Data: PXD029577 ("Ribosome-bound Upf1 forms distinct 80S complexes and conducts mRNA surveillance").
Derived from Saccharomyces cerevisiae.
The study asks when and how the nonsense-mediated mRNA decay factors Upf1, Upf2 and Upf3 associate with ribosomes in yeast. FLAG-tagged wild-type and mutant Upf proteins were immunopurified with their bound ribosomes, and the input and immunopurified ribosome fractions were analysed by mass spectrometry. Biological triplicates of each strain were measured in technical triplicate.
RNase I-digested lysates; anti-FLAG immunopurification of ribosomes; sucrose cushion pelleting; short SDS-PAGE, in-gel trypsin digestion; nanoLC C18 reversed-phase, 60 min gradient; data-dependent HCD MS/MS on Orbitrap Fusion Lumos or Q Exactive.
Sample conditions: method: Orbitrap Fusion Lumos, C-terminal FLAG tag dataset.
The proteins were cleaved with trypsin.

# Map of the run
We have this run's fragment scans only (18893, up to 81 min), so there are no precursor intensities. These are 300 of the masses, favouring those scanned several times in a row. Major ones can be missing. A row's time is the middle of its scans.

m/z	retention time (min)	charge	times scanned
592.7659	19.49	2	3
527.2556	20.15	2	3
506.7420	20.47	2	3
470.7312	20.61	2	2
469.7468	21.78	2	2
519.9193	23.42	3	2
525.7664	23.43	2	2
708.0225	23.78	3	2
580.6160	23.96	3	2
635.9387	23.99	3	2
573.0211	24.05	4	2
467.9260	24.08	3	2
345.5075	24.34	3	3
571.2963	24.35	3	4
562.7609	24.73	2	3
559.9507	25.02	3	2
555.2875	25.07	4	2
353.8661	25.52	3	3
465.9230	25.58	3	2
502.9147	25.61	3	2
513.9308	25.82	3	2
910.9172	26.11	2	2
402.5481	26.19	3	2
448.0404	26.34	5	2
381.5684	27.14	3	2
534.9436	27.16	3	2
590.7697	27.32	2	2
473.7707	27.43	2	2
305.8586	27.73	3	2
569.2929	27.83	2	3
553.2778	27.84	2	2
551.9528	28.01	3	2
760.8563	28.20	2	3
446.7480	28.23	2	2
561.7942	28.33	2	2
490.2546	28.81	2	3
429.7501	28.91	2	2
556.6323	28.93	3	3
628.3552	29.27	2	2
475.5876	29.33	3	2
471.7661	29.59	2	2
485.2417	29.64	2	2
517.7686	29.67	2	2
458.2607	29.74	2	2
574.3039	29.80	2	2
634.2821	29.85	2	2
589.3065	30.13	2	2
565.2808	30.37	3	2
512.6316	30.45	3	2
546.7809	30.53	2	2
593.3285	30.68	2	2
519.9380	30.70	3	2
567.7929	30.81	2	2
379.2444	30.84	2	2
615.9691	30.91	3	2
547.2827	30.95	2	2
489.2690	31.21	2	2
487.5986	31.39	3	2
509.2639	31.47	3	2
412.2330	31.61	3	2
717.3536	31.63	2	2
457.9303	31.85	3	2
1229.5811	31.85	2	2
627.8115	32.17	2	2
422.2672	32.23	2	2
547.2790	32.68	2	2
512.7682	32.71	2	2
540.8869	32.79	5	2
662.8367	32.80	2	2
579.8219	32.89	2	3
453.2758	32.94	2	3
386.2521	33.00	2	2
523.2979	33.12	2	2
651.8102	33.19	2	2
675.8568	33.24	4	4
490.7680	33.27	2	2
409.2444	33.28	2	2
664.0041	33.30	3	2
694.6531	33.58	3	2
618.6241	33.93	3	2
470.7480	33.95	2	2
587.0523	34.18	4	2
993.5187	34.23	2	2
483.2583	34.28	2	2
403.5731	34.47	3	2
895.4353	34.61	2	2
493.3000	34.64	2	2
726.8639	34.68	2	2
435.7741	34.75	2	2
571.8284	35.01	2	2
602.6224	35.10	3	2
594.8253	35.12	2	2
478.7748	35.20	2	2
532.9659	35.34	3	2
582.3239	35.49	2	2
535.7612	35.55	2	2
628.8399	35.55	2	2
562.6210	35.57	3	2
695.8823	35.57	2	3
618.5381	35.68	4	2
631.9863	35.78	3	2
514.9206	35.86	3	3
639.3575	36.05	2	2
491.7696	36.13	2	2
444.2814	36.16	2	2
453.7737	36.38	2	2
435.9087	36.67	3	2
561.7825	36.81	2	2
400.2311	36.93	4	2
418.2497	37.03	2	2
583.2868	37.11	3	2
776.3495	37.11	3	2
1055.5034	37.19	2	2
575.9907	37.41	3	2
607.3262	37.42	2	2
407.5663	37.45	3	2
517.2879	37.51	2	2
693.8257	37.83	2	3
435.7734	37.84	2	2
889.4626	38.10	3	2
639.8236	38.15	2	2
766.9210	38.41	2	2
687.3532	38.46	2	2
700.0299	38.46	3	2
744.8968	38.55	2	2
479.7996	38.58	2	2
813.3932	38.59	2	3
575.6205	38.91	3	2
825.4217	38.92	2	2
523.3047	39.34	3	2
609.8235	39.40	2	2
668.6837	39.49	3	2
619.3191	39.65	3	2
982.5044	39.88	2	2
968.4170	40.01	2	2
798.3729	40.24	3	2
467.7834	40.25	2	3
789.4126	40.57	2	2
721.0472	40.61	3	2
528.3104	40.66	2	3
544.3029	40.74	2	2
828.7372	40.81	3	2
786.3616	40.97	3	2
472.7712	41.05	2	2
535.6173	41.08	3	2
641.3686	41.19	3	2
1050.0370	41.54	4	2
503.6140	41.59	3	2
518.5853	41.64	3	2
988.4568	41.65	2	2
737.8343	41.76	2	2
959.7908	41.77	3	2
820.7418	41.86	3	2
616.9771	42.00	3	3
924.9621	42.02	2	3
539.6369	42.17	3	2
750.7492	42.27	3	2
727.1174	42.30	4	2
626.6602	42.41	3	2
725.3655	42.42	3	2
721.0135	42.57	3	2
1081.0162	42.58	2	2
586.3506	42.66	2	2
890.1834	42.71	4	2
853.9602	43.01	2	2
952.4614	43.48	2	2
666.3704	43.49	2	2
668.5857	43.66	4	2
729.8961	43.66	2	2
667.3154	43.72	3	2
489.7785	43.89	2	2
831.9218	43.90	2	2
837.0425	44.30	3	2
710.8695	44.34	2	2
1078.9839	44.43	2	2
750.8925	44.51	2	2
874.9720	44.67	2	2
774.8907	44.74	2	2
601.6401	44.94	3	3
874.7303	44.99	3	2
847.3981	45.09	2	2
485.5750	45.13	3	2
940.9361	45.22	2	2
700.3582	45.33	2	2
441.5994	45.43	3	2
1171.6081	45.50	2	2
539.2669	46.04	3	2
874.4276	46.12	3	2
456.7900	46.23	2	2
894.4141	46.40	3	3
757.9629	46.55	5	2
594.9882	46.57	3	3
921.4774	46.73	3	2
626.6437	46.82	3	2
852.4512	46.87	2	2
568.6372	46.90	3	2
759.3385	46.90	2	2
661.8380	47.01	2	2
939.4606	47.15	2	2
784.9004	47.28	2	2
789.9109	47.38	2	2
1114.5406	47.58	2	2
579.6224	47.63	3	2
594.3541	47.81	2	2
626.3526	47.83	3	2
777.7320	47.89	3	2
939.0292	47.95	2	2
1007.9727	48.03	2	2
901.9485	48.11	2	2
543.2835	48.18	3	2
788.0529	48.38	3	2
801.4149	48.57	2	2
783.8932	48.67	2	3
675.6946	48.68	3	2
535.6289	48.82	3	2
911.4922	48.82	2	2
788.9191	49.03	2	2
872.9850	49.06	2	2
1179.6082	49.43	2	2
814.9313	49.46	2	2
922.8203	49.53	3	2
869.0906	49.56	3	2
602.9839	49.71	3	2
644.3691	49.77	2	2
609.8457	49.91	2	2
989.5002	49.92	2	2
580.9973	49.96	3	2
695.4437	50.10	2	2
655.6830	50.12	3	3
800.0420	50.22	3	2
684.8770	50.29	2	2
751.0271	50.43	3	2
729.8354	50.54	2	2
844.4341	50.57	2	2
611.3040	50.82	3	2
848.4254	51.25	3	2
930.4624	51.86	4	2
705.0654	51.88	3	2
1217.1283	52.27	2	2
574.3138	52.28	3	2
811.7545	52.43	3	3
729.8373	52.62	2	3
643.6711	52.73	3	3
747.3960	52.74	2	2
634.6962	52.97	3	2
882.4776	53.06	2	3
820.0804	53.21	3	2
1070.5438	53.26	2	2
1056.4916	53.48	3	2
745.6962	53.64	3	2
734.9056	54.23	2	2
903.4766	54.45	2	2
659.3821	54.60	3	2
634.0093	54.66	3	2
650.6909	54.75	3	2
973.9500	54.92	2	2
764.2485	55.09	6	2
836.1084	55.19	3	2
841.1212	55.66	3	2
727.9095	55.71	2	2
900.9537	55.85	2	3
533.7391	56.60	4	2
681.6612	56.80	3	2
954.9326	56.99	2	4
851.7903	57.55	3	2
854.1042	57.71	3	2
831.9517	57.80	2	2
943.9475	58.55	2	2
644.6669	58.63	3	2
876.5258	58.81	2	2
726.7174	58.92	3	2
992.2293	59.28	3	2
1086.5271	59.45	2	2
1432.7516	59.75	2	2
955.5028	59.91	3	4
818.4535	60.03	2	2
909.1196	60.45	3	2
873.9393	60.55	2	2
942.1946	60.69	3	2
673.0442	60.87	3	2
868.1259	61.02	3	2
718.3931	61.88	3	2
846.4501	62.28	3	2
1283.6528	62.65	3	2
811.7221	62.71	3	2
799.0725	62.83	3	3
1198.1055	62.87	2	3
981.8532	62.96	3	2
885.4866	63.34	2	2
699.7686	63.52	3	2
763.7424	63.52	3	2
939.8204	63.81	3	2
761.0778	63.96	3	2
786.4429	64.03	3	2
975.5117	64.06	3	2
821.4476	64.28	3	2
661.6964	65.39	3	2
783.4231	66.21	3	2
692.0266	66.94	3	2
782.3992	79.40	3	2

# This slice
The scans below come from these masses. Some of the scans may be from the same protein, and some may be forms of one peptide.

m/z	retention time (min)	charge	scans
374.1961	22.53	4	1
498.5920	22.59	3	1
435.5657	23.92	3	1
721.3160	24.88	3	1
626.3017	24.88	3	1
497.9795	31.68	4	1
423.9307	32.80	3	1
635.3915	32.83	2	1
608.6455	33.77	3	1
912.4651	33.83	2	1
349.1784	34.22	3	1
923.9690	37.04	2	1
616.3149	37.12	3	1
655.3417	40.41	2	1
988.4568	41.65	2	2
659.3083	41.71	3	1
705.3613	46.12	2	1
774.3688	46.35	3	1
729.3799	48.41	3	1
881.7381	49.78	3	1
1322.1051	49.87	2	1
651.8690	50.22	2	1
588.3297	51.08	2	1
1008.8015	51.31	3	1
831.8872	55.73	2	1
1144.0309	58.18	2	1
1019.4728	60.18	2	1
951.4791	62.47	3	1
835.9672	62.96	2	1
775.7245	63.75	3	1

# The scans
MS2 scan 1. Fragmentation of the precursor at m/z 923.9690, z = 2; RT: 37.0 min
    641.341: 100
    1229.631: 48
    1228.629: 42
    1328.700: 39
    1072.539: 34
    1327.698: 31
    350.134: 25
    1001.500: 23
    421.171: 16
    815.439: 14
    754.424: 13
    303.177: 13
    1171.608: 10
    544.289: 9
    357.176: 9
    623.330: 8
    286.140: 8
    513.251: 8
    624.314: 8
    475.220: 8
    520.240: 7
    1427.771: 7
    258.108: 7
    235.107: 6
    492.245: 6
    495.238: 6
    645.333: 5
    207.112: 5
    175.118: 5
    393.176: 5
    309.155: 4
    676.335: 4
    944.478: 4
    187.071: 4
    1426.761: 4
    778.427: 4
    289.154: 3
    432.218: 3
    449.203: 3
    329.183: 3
Possible sequences:
1. YADAVVGVAGEGLNVEQR (99%)
Marked peaks:
1229.631 → y12 isotope
1228.629 → y12
1328.700 → y13 isotope
1072.539 → y10
1327.698 → y13
350.134 → b3
1001.500 → y9
421.171 → b4
815.439 → y7
303.177 → y2
1171.608 → y11
357.176 → int. VEQ
286.140 → int. DAV
520.240 → b5
258.108 → int. EQ
235.107 → b2
492.245 → y9-H2O^2+
645.333 → y5
207.112 → a2
175.118 → y1
393.176 → a4
676.335 → b7
944.478 → y8
187.071 → int. AD
1426.761 → y14
432.218 → y3

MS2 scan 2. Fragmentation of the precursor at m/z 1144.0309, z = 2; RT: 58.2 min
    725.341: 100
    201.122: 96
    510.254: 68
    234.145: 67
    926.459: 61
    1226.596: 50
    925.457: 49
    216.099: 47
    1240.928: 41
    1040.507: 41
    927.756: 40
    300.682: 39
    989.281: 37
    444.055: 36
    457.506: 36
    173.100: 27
Possible sequences:
1. DLFTNELNDWNSLSQFESK (60%)
2. other (40%)
Marked peaks:
725.341 → y6
201.122 → a2
510.254 → y4
234.145 → y2
925.457 → y8
216.099 → int. TN

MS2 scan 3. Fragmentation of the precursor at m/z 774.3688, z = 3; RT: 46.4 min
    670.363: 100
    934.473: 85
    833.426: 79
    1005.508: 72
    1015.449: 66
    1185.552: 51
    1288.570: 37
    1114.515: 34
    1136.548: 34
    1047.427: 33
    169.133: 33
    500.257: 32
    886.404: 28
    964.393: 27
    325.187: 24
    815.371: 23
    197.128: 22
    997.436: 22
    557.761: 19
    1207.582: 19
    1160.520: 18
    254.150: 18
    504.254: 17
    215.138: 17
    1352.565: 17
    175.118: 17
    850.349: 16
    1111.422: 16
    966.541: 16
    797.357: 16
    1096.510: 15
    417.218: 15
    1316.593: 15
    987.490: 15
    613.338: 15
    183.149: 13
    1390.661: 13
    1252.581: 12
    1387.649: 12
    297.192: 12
Possible sequences:
1. ESYANHLAEVAMATYGLSHTR (99%)
Marked peaks:
670.363 → y6
934.473 → y8
833.426 → y7
1005.508 → y9
1015.449 → b9
1185.552 → b11
1114.515 → b10
1136.548 → y10
500.257 → y4
886.404 → b8
815.371 → b7
997.436 → b9-H2O
557.761 → b10^2+
1207.582 → y11
175.118 → y1
797.357 → b7-H2O
417.218 → y7^2+
1316.593 → b12
987.490 → y9-H2O
613.338 → y5

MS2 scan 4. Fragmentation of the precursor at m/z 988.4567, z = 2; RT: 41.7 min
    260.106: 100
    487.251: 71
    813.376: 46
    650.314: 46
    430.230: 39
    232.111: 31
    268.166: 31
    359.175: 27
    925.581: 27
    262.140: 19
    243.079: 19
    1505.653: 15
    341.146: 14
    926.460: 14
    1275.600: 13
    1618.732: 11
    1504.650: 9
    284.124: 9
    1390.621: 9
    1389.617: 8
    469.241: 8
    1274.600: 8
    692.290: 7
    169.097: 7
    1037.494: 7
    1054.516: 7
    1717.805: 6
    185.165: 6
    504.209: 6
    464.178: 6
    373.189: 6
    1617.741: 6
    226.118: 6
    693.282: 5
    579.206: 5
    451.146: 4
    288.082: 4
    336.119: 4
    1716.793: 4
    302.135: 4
Possible sequences:
1. VC(+57.02)VLDDGYQIYYGPADK (99%)
Marked peaks:
260.106 → b2
487.251 → y5
813.376 → y7
650.314 → y6
430.230 → y4
232.111 → a2
359.175 → b3
262.140 → y2
1505.653 → y13 isotope
341.146 → int. GPAD
926.460 → y8
1504.650 → y13
284.124 → int. PAD
1390.621 → y12 isotope
1389.617 → y12
469.241 → y5-H2O
1274.600 → y11
169.097 → int. PA
1037.494 → y9-NH3
1054.516 → y9
1717.805 → y15 isotope
464.178 → int. DGYQ
373.189 → int. C(+57.02)VL
1617.741 → y14
226.118 → int. GPA
451.146 → int. DDGY
288.082 → int. DDG
336.119 → int. DGY
1716.793 → y15

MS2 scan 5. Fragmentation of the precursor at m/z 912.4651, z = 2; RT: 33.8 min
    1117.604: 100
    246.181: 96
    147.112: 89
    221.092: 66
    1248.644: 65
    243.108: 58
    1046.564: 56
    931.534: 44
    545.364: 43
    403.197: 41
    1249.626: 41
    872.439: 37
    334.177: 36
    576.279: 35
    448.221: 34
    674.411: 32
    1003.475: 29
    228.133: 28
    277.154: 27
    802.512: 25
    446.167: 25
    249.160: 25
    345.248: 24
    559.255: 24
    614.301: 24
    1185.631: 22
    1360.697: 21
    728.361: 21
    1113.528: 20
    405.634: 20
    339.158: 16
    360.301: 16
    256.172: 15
Possible sequences:
1. YGLNQMADEKESLVVK (99%)
Marked peaks:
1117.604 → y10
246.181 → y2
147.112 → y1
221.092 → b2
1248.644 → y11
243.108 → int. NQ
1046.564 → y9
931.534 → y8
545.364 → y5
334.177 → b3
576.279 → b5
448.221 → b4
674.411 → y6
228.133 → int. LN
802.512 → y7
446.167 → int. QMAD
345.248 → y3
559.255 → b5-NH3

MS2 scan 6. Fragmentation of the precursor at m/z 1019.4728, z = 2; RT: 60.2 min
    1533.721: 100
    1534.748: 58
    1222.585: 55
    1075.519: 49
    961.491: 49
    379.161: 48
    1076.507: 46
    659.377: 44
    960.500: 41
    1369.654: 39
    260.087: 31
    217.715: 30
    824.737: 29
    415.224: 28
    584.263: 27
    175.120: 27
Possible sequences:
1. SDGFVYFFDWDNGTLVR (90%)
Marked peaks:
1222.585 → y10
1075.519 → y9
659.377 → y6
960.500 → y8
1369.654 → y11
260.087 → b3
175.120 → y1

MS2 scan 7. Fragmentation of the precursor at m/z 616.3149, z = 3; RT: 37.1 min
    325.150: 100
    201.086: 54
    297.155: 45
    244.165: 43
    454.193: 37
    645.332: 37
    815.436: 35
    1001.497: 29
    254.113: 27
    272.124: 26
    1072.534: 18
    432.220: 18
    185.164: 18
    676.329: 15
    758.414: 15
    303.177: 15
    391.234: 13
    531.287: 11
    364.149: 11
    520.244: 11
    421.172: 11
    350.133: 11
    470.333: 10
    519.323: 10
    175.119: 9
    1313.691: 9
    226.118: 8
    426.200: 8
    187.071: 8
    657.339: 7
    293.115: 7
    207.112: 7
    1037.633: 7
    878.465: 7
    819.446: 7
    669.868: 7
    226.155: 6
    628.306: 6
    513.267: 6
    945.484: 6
The same neutral mass as scan 1, at another charge and at about the same time. Recurring here: scan 1's b7, y1, y2, y3, y5, y7, y9 and y10.
Possible sequences:
1. YADAVVGVAGEGLNVEQR (99%)
Marked peaks:
645.332 → y5
815.436 → y7
1001.497 → y9
1072.534 → y10
432.220 → y3
676.329 → b7
758.414 → y6
303.177 → y2
531.287 → y4
520.244 → b5
421.172 → b4
350.133 → b3
175.119 → y1
207.112 → a2
628.306 → y5-NH3

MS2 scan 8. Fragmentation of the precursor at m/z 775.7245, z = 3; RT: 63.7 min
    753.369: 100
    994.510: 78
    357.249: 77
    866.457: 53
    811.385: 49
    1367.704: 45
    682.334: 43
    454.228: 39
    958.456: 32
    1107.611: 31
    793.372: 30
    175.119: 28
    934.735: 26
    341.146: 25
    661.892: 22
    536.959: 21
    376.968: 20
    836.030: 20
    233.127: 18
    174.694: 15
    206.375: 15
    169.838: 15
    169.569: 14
Possible sequences:
1. ELDPENIFPYIQLAC(+57.02)LAYR (90%)
Marked peaks:
753.369 → y6
994.510 → y8
866.457 → y7
811.385 → b7
1367.704 → y11
682.334 → y5
454.228 → int. PENI
958.456 → b8
1107.611 → y9
793.372 → b7-H2O
175.119 → y1
341.146 → int. PEN

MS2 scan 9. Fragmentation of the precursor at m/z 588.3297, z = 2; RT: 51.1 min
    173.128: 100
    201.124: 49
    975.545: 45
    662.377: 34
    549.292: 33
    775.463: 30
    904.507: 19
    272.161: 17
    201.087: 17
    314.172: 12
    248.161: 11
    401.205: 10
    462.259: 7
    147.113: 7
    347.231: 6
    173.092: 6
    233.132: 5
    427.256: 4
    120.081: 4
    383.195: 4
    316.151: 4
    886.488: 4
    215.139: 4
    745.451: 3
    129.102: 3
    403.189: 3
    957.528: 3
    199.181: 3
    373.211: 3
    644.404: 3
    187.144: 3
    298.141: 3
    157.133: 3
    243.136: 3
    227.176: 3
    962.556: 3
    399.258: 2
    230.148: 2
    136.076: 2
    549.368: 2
Possible sequences:
1. SLAELISDVTK (99%)
Marked peaks:
173.128 → a2
201.124 → b2
975.545 → y9
662.377 → y6
549.292 → y5
775.463 → y7
904.507 → y8
272.161 → b3
201.087 → int. AE
314.172 → int. LAE
248.161 → y2
401.205 → b4
462.259 → y4
147.113 → y1
347.231 → y3
173.092 → int. AE-CO
427.256 → int. LAEL
383.195 → b4-H2O
316.151 → int. ISD
886.488 → y8-H2O
215.139 → int. EL-CO
129.102 → y1-H2O
957.528 → y9-H2O
199.181 → int. LI-CO
373.211 → a4
298.141 → int. ISD-H2O
243.136 → int. EL
227.176 → int. LI
230.148 → y2-H2O

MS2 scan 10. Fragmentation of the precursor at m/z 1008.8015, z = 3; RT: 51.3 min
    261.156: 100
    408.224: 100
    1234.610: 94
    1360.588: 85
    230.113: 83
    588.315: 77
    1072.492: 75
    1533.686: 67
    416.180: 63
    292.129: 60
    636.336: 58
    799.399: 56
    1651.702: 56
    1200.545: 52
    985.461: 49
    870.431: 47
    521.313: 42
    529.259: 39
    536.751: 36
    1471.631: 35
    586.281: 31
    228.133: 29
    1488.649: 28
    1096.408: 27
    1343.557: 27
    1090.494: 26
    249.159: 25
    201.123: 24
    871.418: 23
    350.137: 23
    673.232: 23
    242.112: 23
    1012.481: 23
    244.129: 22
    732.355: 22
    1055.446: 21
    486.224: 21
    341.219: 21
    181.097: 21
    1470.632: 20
Possible sequences:
1. TQADISNTSATVAIYQC(+57.02)SQDAYDLFNK (99%)
Marked peaks:
261.156 → y2
408.224 → y3
1360.588 → y11
230.113 → b2
1072.492 → b11-H2O
416.180 → b4
292.129 → int. YQ
636.336 → y5
799.399 → y6
1651.702 → y13
1200.545 → y10
985.461 → y8
870.431 → y7
521.313 → y4
529.259 → b5
1471.631 → y12-NH3
1488.649 → y12
1343.557 → y11-NH3
1090.494 → b11
201.123 → int. IS
350.137 → int. DAY
244.129 → y2-NH3
1470.632 → y12-H2O

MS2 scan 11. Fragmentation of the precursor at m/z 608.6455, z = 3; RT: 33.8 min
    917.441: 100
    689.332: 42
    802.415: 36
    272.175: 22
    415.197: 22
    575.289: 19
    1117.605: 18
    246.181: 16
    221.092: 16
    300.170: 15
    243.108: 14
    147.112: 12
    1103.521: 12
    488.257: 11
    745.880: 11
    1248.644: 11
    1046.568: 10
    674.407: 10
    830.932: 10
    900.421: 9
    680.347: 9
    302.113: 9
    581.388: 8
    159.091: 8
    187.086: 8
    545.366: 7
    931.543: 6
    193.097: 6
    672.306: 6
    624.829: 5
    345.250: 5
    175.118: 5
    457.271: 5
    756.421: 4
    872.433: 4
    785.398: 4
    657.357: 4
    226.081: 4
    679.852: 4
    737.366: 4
The same neutral mass as scan 5, at another charge and at about the same time. Shared peaks include that scan's y2, y3, y5, y6, y8, y9, y10 and y11.
Possible sequences:
1. YGLNQMADEKESLVVK (99%)
Marked peaks:
802.415 → y14^2+
1117.605 → y10
246.181 → y2
221.092 → b2
147.112 → y1
745.880 → y13^2+
1248.644 → y11
1046.568 → y9
674.407 → y6
830.932 → y15^2+
680.347 → y12-NH3^2+
545.366 → y5
931.543 → y8
193.097 → a2
624.829 → y11^2+
345.250 → y3
457.271 → y8-H2O^2+
679.852 → y12-H2O^2+
737.366 → y13-NH3^2+

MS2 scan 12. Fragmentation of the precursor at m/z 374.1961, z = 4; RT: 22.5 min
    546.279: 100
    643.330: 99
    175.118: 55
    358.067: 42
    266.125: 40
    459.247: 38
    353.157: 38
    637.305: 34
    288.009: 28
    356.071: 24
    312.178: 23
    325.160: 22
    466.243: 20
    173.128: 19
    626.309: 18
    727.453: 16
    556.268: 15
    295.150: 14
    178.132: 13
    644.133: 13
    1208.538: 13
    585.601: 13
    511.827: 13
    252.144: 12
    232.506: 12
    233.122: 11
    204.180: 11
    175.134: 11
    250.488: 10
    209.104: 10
Possible sequences:
1. LSGAHIGNTPSFHR (90%)
Marked peaks:
546.279 → y4
643.330 → y5
175.118 → y1
266.125 → int. GAH
459.247 → y3
353.157 → int. SGAH
312.178 → y2
466.243 → b5
173.128 → a2
626.309 → y5-NH3
295.150 → y2-NH3
209.104 → int. AH

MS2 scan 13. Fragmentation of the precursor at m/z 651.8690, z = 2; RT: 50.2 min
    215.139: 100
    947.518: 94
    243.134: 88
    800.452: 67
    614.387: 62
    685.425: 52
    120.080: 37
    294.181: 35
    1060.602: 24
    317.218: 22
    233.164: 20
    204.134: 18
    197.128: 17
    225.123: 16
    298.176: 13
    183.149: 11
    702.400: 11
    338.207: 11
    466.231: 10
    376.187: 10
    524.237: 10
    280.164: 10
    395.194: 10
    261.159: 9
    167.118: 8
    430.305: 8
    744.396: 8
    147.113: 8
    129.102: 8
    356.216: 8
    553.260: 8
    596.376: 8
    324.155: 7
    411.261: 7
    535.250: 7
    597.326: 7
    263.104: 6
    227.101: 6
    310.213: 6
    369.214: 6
Possible sequences:
1. ELIFDAPSLLGK (99%)
Marked peaks:
215.139 → a2
947.518 → y9
243.134 → b2
800.452 → y8
614.387 → y6
685.425 → y7
120.080 → imm(F)
1060.602 → y10
317.218 → y3
233.164 → int. IF-CO
204.134 → y2
225.123 → b2-H2O
298.176 → int. PSL
338.207 → b3-H2O
376.187 → int. IFD
280.164 → int. PSL-H2O
261.159 → int. IF
430.305 → y4
147.113 → y1
129.102 → y1-H2O
356.216 → b3
596.376 → y6-H2O
411.261 → int. PSLL
263.104 → int. FD
369.214 → int. APSL

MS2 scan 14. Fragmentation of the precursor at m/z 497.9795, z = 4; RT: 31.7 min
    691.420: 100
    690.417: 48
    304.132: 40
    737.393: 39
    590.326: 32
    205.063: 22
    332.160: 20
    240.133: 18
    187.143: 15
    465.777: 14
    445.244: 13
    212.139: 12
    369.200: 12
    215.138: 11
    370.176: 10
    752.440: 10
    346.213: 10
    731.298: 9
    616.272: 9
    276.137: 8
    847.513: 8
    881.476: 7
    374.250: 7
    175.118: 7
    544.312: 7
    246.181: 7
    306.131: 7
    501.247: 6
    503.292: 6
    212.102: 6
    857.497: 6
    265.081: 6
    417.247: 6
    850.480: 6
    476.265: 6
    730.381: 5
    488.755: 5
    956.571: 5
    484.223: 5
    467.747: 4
Possible sequences:
1. ENKFDDC(+57.02)ETLFSEAKR (90%)
Marked peaks:
737.393 → y6
590.326 → y5
369.200 → y6^2+
731.298 → b6-H2O
616.272 → b5-H2O
374.250 → y3
175.118 → y1
501.247 → b4-H2O
503.292 → y4
850.480 → y7
476.265 → y8^2+
467.747 → y8-NH3^2+

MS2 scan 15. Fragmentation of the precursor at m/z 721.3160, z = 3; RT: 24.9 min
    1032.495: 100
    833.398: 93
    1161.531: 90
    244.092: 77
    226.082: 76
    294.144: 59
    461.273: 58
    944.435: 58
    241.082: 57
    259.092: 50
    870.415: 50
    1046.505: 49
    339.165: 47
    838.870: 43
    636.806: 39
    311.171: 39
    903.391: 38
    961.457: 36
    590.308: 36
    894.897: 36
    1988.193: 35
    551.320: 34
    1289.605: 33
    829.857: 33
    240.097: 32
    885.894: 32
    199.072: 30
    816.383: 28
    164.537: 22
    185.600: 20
Possible sequences:
1. ENLEEEEQEAQNEEGKEK (99%)
Marked peaks:
1032.495 → y9
833.398 → y7
1161.531 → y10
244.092 → b2
226.082 → b2-H2O
461.273 → y4
944.435 → y8-NH3
241.082 → int. EE-H2O
259.092 → int. EE
339.165 → b3-H2O
838.870 → y14^2+
903.391 → y15^2+
961.457 → y8
590.308 → y5
1289.605 → y11
829.857 → y14-H2O^2+
816.383 → y7-NH3

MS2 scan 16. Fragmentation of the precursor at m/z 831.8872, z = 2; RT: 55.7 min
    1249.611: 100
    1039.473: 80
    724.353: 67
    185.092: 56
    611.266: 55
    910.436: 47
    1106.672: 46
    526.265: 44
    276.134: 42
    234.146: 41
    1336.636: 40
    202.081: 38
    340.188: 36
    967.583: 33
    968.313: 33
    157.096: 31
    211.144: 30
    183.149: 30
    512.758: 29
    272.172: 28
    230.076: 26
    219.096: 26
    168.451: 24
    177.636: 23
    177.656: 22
Possible sequences:
1. NDPSPIEWIFDDSK (99%)
Marked peaks:
1249.611 → y10
1039.473 → y8
724.353 → y6
185.092 → int. PS
611.266 → y5
910.436 → y7
526.265 → int. PIEW
234.146 → y2
1336.636 → y11
202.081 → a2
340.188 → int. PIE
157.096 → int. PS-CO
211.144 → int. PI
183.149 → int. PI-CO
230.076 → b2

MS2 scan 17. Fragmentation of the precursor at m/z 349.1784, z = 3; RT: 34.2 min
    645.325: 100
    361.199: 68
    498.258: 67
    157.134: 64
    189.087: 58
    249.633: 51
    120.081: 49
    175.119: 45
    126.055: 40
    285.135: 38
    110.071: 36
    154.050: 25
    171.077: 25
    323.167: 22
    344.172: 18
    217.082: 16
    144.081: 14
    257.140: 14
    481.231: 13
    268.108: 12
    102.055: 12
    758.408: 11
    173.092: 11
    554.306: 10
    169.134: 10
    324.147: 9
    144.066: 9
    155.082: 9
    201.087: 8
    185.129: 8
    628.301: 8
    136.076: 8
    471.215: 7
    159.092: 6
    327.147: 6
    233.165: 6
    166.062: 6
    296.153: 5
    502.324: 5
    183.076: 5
Possible sequences:
1. SEAIFHWR (99%)
Marked peaks:
645.325 → y4
361.199 → y2
498.258 → y3
157.134 → int. AI-CO
189.087 → a2
249.633 → y3^2+
120.081 → imm(F)
175.119 → y1
285.135 → int. FH
110.071 → imm(H)
323.167 → y4^2+
344.172 → y2-NH3
217.082 → b2
257.140 → int. FH-CO
481.231 → y3-NH3
102.055 → imm(E)
758.408 → y5
173.092 → int. EA-CO
324.147 → int. HW
201.087 → int. EA
185.129 → int. AI
628.301 → y4-NH3
471.215 → int. FHW
159.092 → imm(W)
296.153 → int. HW-CO
183.076 → int. EA-H2O

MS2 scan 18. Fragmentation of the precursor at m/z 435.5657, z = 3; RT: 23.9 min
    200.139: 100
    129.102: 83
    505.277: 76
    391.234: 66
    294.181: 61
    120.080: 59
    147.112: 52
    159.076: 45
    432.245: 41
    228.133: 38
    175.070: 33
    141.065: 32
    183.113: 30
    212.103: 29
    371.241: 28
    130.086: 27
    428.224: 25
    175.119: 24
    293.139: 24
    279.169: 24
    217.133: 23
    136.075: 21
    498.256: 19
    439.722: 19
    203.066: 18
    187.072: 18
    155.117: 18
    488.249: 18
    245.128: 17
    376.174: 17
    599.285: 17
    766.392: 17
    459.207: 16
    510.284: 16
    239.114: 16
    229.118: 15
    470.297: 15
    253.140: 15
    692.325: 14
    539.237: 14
Possible sequences:
1. KLIDESNPNFK (90%)
Marked peaks:
129.102 → y1-H2O
505.277 → y4
294.181 → y2
120.080 → imm(F)
147.112 → y1
130.086 → y1-NH3
488.249 → y4-NH3
470.297 → b4
253.140 → y4^2+

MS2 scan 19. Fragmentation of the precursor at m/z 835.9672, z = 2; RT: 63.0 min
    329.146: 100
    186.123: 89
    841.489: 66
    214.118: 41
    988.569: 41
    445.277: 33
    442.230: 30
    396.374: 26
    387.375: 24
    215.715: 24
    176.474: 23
Possible sequences:
1. NVDLLQFPWLNAIK (90%)
Marked peaks:
329.146 → b3
186.123 → a2
841.489 → y7
214.118 → b2
988.569 → y8
445.277 → y4
442.230 → b4

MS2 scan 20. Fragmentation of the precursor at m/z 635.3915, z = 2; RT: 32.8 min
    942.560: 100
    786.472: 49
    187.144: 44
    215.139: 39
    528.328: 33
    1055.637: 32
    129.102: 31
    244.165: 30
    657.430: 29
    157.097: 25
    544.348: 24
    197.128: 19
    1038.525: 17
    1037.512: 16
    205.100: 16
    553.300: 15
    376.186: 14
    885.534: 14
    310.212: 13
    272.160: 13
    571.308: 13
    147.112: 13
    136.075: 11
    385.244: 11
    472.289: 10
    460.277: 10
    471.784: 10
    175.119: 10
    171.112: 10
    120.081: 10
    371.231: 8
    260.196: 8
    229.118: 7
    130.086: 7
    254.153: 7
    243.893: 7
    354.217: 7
Possible sequences:
1. LTIGVELTAKPK (99%)
Marked peaks:
942.560 → y9
786.472 → y7
187.144 → a2
215.139 → b2
528.328 → y10^2+
1055.637 → y10
129.102 → y1-H2O
244.165 → y2
657.430 → y6
157.097 → int. GV
544.348 → y5
197.128 → b2-H2O
885.534 → y8
310.212 → b3-H2O
272.160 → int. TIG
147.112 → y1
385.244 → b4
472.289 → y9^2+ isotope
471.784 → y9^2+
171.112 → int. IG
371.231 → int. TIGV
229.118 → int. VE
130.086 → y1-NH3

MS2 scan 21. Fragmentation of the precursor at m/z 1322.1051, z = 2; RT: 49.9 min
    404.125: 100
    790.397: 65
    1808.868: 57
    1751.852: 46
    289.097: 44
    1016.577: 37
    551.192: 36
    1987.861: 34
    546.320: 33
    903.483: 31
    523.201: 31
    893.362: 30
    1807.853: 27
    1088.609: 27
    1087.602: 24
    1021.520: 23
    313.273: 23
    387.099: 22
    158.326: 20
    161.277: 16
Possible sequences:
1. C(+57.02)QDFVWGPDSNSYALIDETGQIK (90%)
Marked peaks:
404.125 → b3
790.397 → y7
289.097 → b2
551.192 → b4
546.320 → y5
903.483 → y8
523.201 → a4
893.362 → b7
1088.609 → y10 isotope
1087.602 → y10
387.099 → b3-NH3

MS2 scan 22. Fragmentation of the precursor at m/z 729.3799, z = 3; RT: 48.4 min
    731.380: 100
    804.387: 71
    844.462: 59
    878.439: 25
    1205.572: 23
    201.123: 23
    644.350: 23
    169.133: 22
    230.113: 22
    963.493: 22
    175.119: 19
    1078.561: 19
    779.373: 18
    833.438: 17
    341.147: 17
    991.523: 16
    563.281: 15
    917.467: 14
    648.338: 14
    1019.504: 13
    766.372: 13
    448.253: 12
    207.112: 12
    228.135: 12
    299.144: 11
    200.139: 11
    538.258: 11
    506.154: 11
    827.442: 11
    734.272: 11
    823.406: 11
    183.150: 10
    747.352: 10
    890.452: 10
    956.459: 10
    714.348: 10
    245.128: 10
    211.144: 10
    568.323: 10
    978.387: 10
Possible sequences:
1. LSITPQDIISSNIGENELSR (90%)
Marked peaks:
804.387 → y7
1205.572 → y11
201.123 → b2
175.119 → y1
341.147 → int. PQD
917.467 → y8

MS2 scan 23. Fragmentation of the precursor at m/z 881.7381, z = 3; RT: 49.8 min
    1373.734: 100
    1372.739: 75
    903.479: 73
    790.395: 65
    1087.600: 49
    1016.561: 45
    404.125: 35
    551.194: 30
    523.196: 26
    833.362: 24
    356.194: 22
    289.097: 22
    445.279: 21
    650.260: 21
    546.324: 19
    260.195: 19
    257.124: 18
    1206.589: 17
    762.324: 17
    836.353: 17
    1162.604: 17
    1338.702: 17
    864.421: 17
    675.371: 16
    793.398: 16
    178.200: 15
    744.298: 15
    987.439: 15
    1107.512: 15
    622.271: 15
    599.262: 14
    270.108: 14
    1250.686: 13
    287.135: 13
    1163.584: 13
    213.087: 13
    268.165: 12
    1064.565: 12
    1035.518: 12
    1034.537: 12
Same neutral mass as scan 21, at another charge and at about the same time. The peaks in common include that scan's b2, b3, b4, y5, y7, y8 and y10.
Possible sequences:
1. C(+57.02)QDFVWGPDSNSYALIDETGQIK (99%)
Marked peaks:
903.479 → y8
790.395 → y7
1087.600 → y10
1016.561 → y9
404.125 → b3
551.194 → b4
523.196 → a4
289.097 → b2
445.279 → y4
650.260 → b5
546.324 → y5
260.195 → y2
836.353 → b6
675.371 → y6
270.108 → int. GPD
287.135 → int. TGQ
213.087 → int. PD

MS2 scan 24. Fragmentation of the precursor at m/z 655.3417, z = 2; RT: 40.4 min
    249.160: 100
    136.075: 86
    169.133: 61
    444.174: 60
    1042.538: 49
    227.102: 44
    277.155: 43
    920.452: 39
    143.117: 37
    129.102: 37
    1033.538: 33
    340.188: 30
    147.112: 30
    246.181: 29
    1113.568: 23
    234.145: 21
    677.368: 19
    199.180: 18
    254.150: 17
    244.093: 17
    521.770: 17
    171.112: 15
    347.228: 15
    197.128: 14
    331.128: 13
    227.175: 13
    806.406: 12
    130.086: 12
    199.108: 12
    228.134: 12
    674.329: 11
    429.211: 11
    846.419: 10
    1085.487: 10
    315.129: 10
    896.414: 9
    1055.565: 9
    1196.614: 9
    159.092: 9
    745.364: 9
Possible sequences:
1. LYLNEGSWISK (99%)
Marked peaks:
249.160 → a2
136.075 → imm(Y)
277.155 → b2
920.452 → y8
129.102 → y1-H2O
1033.538 → y9
147.112 → y1
234.145 → y2
677.368 → y6
244.093 → int. NE
347.228 → y3
806.406 → y7
130.086 → y1-NH3
228.134 → int. LN
1196.614 → y10
159.092 → imm(W)
Further peaks fit a co-eluting peptide: GITEPEIIAPVTAHAGFDK, charge 3, m/z 656.01; its peaks: b2 171.112, y6 674.329, y7 745.364, y10 1042.538, y11 1113.568

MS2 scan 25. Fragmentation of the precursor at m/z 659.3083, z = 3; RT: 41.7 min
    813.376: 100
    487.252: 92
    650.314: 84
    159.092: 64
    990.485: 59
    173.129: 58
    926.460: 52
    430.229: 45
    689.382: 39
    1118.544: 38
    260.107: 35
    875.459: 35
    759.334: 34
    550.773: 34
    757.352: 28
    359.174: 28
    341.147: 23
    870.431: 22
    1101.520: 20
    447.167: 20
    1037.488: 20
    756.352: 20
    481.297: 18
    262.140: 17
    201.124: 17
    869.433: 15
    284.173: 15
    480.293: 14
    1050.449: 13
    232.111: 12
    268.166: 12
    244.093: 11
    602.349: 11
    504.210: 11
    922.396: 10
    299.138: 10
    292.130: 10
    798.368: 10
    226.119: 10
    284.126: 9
The same neutral mass as scan 4, at another charge and at about the same time. Recurring here: that scan's b2, b3, y2, y4, y5, y6, y7 and y8.
Possible sequences:
1. VC(+57.02)VLDDGYQIYYGPADK (99%)
Marked peaks:
813.376 → y7
487.252 → y5
650.314 → y6
926.460 → y8
430.229 → y4
260.107 → b2
759.334 → b7
359.174 → b3
341.147 → int. GPAD
1037.488 → y9-NH3
262.140 → y2
1050.449 → b9
232.111 → a2
922.396 → b8
292.130 → int. YQ
226.119 → int. GPA
284.126 → int. PAD

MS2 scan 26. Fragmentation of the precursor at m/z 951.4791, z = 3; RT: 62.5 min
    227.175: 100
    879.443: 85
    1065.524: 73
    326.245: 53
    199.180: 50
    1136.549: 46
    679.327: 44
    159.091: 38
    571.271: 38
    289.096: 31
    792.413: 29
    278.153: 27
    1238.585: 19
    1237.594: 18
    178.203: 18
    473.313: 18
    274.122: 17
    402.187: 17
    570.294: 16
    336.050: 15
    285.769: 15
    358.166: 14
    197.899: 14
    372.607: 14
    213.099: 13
Possible sequences:
1. LLVFLDEPTSGLDSQTAWSIC(+57.02)QLMK (90%)
Marked peaks:
227.175 → b2
879.443 → y7
1065.524 → y8
326.245 → b3
199.180 → a2
1136.549 → y9
679.327 → y5
159.091 → imm(W)
571.271 → int. PTSGLD
289.096 → int. C(+57.02)Q
792.413 → y6
278.153 → y2
1237.594 → y10
473.313 → b4
274.122 → int. IC(+57.02)

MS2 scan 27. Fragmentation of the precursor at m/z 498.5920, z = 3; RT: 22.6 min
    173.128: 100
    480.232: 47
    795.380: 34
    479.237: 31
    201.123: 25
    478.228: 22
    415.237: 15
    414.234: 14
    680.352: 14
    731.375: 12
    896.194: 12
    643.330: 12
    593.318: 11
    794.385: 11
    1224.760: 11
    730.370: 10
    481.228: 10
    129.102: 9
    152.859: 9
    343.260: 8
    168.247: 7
Possible sequences:
1. LSGAHIGNTPSFHR (60%)
2. other (40%)
Marked peaks:
173.128 → a2
201.123 → b2
643.330 → y5

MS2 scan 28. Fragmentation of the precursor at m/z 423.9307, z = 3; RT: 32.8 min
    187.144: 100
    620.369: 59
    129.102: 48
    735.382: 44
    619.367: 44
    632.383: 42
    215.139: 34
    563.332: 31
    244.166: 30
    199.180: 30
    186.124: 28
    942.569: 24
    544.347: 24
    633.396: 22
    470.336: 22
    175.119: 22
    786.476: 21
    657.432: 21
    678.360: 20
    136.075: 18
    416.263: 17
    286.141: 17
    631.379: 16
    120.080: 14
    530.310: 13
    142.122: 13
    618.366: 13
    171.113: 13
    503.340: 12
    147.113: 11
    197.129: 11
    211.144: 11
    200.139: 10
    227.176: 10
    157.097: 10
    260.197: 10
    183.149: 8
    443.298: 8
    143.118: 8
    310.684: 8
The same neutral mass as scan 20, at another charge and at about the same time. Recurring here: that scan's b2, y1, y2, y5, y6, y7 and y9.
Possible sequences:
1. LTIGVELTAKPK (99%)
Marked peaks:
187.144 → a2
129.102 → y1-H2O
215.139 → b2
244.166 → y2
942.569 → y9
544.347 → y5
786.476 → y7
657.432 → y6
286.141 → int. GVE
147.113 → y1
197.129 → b2-H2O
443.298 → y4

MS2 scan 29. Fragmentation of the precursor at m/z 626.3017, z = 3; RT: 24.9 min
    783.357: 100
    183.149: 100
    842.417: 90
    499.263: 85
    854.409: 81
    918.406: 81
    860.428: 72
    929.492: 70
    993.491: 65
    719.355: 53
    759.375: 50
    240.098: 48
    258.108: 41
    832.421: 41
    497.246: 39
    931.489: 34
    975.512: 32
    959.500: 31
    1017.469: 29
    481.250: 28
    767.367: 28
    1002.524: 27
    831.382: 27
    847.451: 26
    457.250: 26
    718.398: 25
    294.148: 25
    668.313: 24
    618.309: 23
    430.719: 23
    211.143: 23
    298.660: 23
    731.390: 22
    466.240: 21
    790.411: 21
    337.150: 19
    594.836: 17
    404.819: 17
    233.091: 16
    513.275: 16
Possible sequences:
1. ARPSSPYTVSYM(+15.99)M(+15.99)QVK (90%)
Marked peaks:
842.417 → b8-H2O
499.263 → b5
854.409 → y7-CH4SO
918.406 → y7
860.428 → b8
759.375 → b7
959.500 → b9
1017.469 → y8
481.250 → b5-H2O
831.382 → y6
668.313 → y5
430.719 → b8^2+
298.660 → b6^2+
731.390 → a7

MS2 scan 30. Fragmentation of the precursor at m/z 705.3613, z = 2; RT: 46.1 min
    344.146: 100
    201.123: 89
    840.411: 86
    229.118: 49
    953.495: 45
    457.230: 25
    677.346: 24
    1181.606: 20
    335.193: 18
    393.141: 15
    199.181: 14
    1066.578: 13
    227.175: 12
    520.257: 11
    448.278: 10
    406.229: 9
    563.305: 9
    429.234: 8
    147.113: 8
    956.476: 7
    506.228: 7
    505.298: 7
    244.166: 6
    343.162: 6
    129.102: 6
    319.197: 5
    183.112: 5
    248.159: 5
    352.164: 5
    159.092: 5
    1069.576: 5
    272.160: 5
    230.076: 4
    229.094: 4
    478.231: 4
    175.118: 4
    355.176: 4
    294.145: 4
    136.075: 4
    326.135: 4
Possible sequences:
1. DLDLIYNDLSTK (99%)
Marked peaks:
344.146 → b3
201.123 → a2
840.411 → y7
229.118 → b2
953.495 → y8
457.230 → b4
677.346 → y6
1181.606 → y10
335.193 → y3
393.141 → int. YND
199.181 → int. LI-CO
1066.578 → y9
227.175 → int. LI
448.278 → y4
563.305 → y5
429.234 → a4
147.113 → y1
506.228 → int. IYND
343.162 → int. NDL
129.102 → y1-H2O
248.159 → y2
230.076 → int. ND
136.075 → imm(Y)
326.135 → b3-H2O

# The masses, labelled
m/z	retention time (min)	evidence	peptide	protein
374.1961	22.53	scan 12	LSGAHIGNTPSFHR	IML2
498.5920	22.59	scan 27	LSGAHIGNTPSFHR (uncertain)	IML2, if the peptide is right
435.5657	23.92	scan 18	KLIDESNPNFK	KEX1
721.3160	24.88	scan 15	ENLEEEEQEAQNEEGKEK	KEX1
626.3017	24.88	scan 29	ARPSSPYTVSYM(+15.99)M(+15.99)QVK	PDR5
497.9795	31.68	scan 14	ENKFDDC(+57.02)ETLFSEAKR	TOM70
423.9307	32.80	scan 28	LTIGVELTAKPK	PDR5
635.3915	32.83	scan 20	LTIGVELTAKPK	PDR5
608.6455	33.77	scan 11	YGLNQMADEKESLVVK	PMA1
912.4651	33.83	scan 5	YGLNQMADEKESLVVK	PMA1
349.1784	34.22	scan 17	SEAIFHWR	PDR5 (or a close relative)
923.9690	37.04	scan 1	YADAVVGVAGEGLNVEQR	PDR5
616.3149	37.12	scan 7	YADAVVGVAGEGLNVEQR	PDR5
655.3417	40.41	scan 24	LYLNEGSWISK	KEX1
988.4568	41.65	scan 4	VC(+57.02)VLDDGYQIYYGPADK	PDR5
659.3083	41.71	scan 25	VC(+57.02)VLDDGYQIYYGPADK	PDR5
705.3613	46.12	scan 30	DLDLIYNDLSTK	BUD20
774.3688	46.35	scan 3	ESYANHLAEVAMATYGLSHTR	PDR5
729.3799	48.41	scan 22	LSITPQDIISSNIGENELSR	YPK3
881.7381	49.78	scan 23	C(+57.02)QDFVWGPDSNSYALIDETGQIK	SEC27
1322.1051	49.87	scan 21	C(+57.02)QDFVWGPDSNSYALIDETGQIK	SEC27
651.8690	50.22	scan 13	ELIFDAPSLLGK	IML2
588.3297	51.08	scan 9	SLAELISDVTK	ARP8
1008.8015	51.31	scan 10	TQADISNTSATVAIYQC(+57.02)SQDAYDLFNK	PDR5
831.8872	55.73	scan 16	NDPSPIEWIFDDSK	ARP8
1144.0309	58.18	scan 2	DLFTNELNDWNSLSQFESK (uncertain)	ARP8, if the peptide is right
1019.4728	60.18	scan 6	SDGFVYFFDWDNGTLVR	SEC27
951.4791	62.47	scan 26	LLVFLDEPTSGLDSQTAWSIC(+57.02)QLMK	PDR5
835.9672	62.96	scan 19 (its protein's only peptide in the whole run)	NVDLLQFPWLNAIK	POP3 (rests on one peptide)
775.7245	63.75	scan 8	ELDPENIFPYIQLAC(+57.02)LAYR	TOM70

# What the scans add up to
- Scans 1, 3, 4, 7, 10, 17, 20, 25, 26, 28 and 29: 8 peptides of Pleiotropic ABC efflux transporter of multiple drugs (PDR5, P33302). These scans cover residues 277-297, 353-396, 491-506, 865-872, 998-1015 and 1018-1054 of its 1511 residues. 1 of the peptides could also come from a close relative.
- Scans 6, 21 and 23: 2 peptides of Coatomer subunit beta' (SEC27, P41811). These scans cover residues 395-417 and 449-465 of its 889 residues.
- Scans 8 and 14: 2 peptides of Mitochondrial import receptor subunit TOM70 (TOM70, P07213). These scans cover residues 425-459 of its 617 residues.
- Scans 9 and 16: 2 peptides of Actin-like protein ARP8 (ARP8, Q12386). These scans cover residues 369-382 and 417-427 of its 881 residues. Scan 2 may belong here too.
- Scans 12 and 13: 2 peptides of Inclusion body clearance protein IML2 (IML2, P47031). These scans cover residues 240-253 and 526-537 of its 731 residues. Scan 27 may belong here too.
- Scans 15, 18 and 24: 3 peptides of Pheromone-processing carboxypeptidase KEX1 (KEX1, P09620). These scans cover residues 122-132, 254-264 and 523-540 of its 729 residues.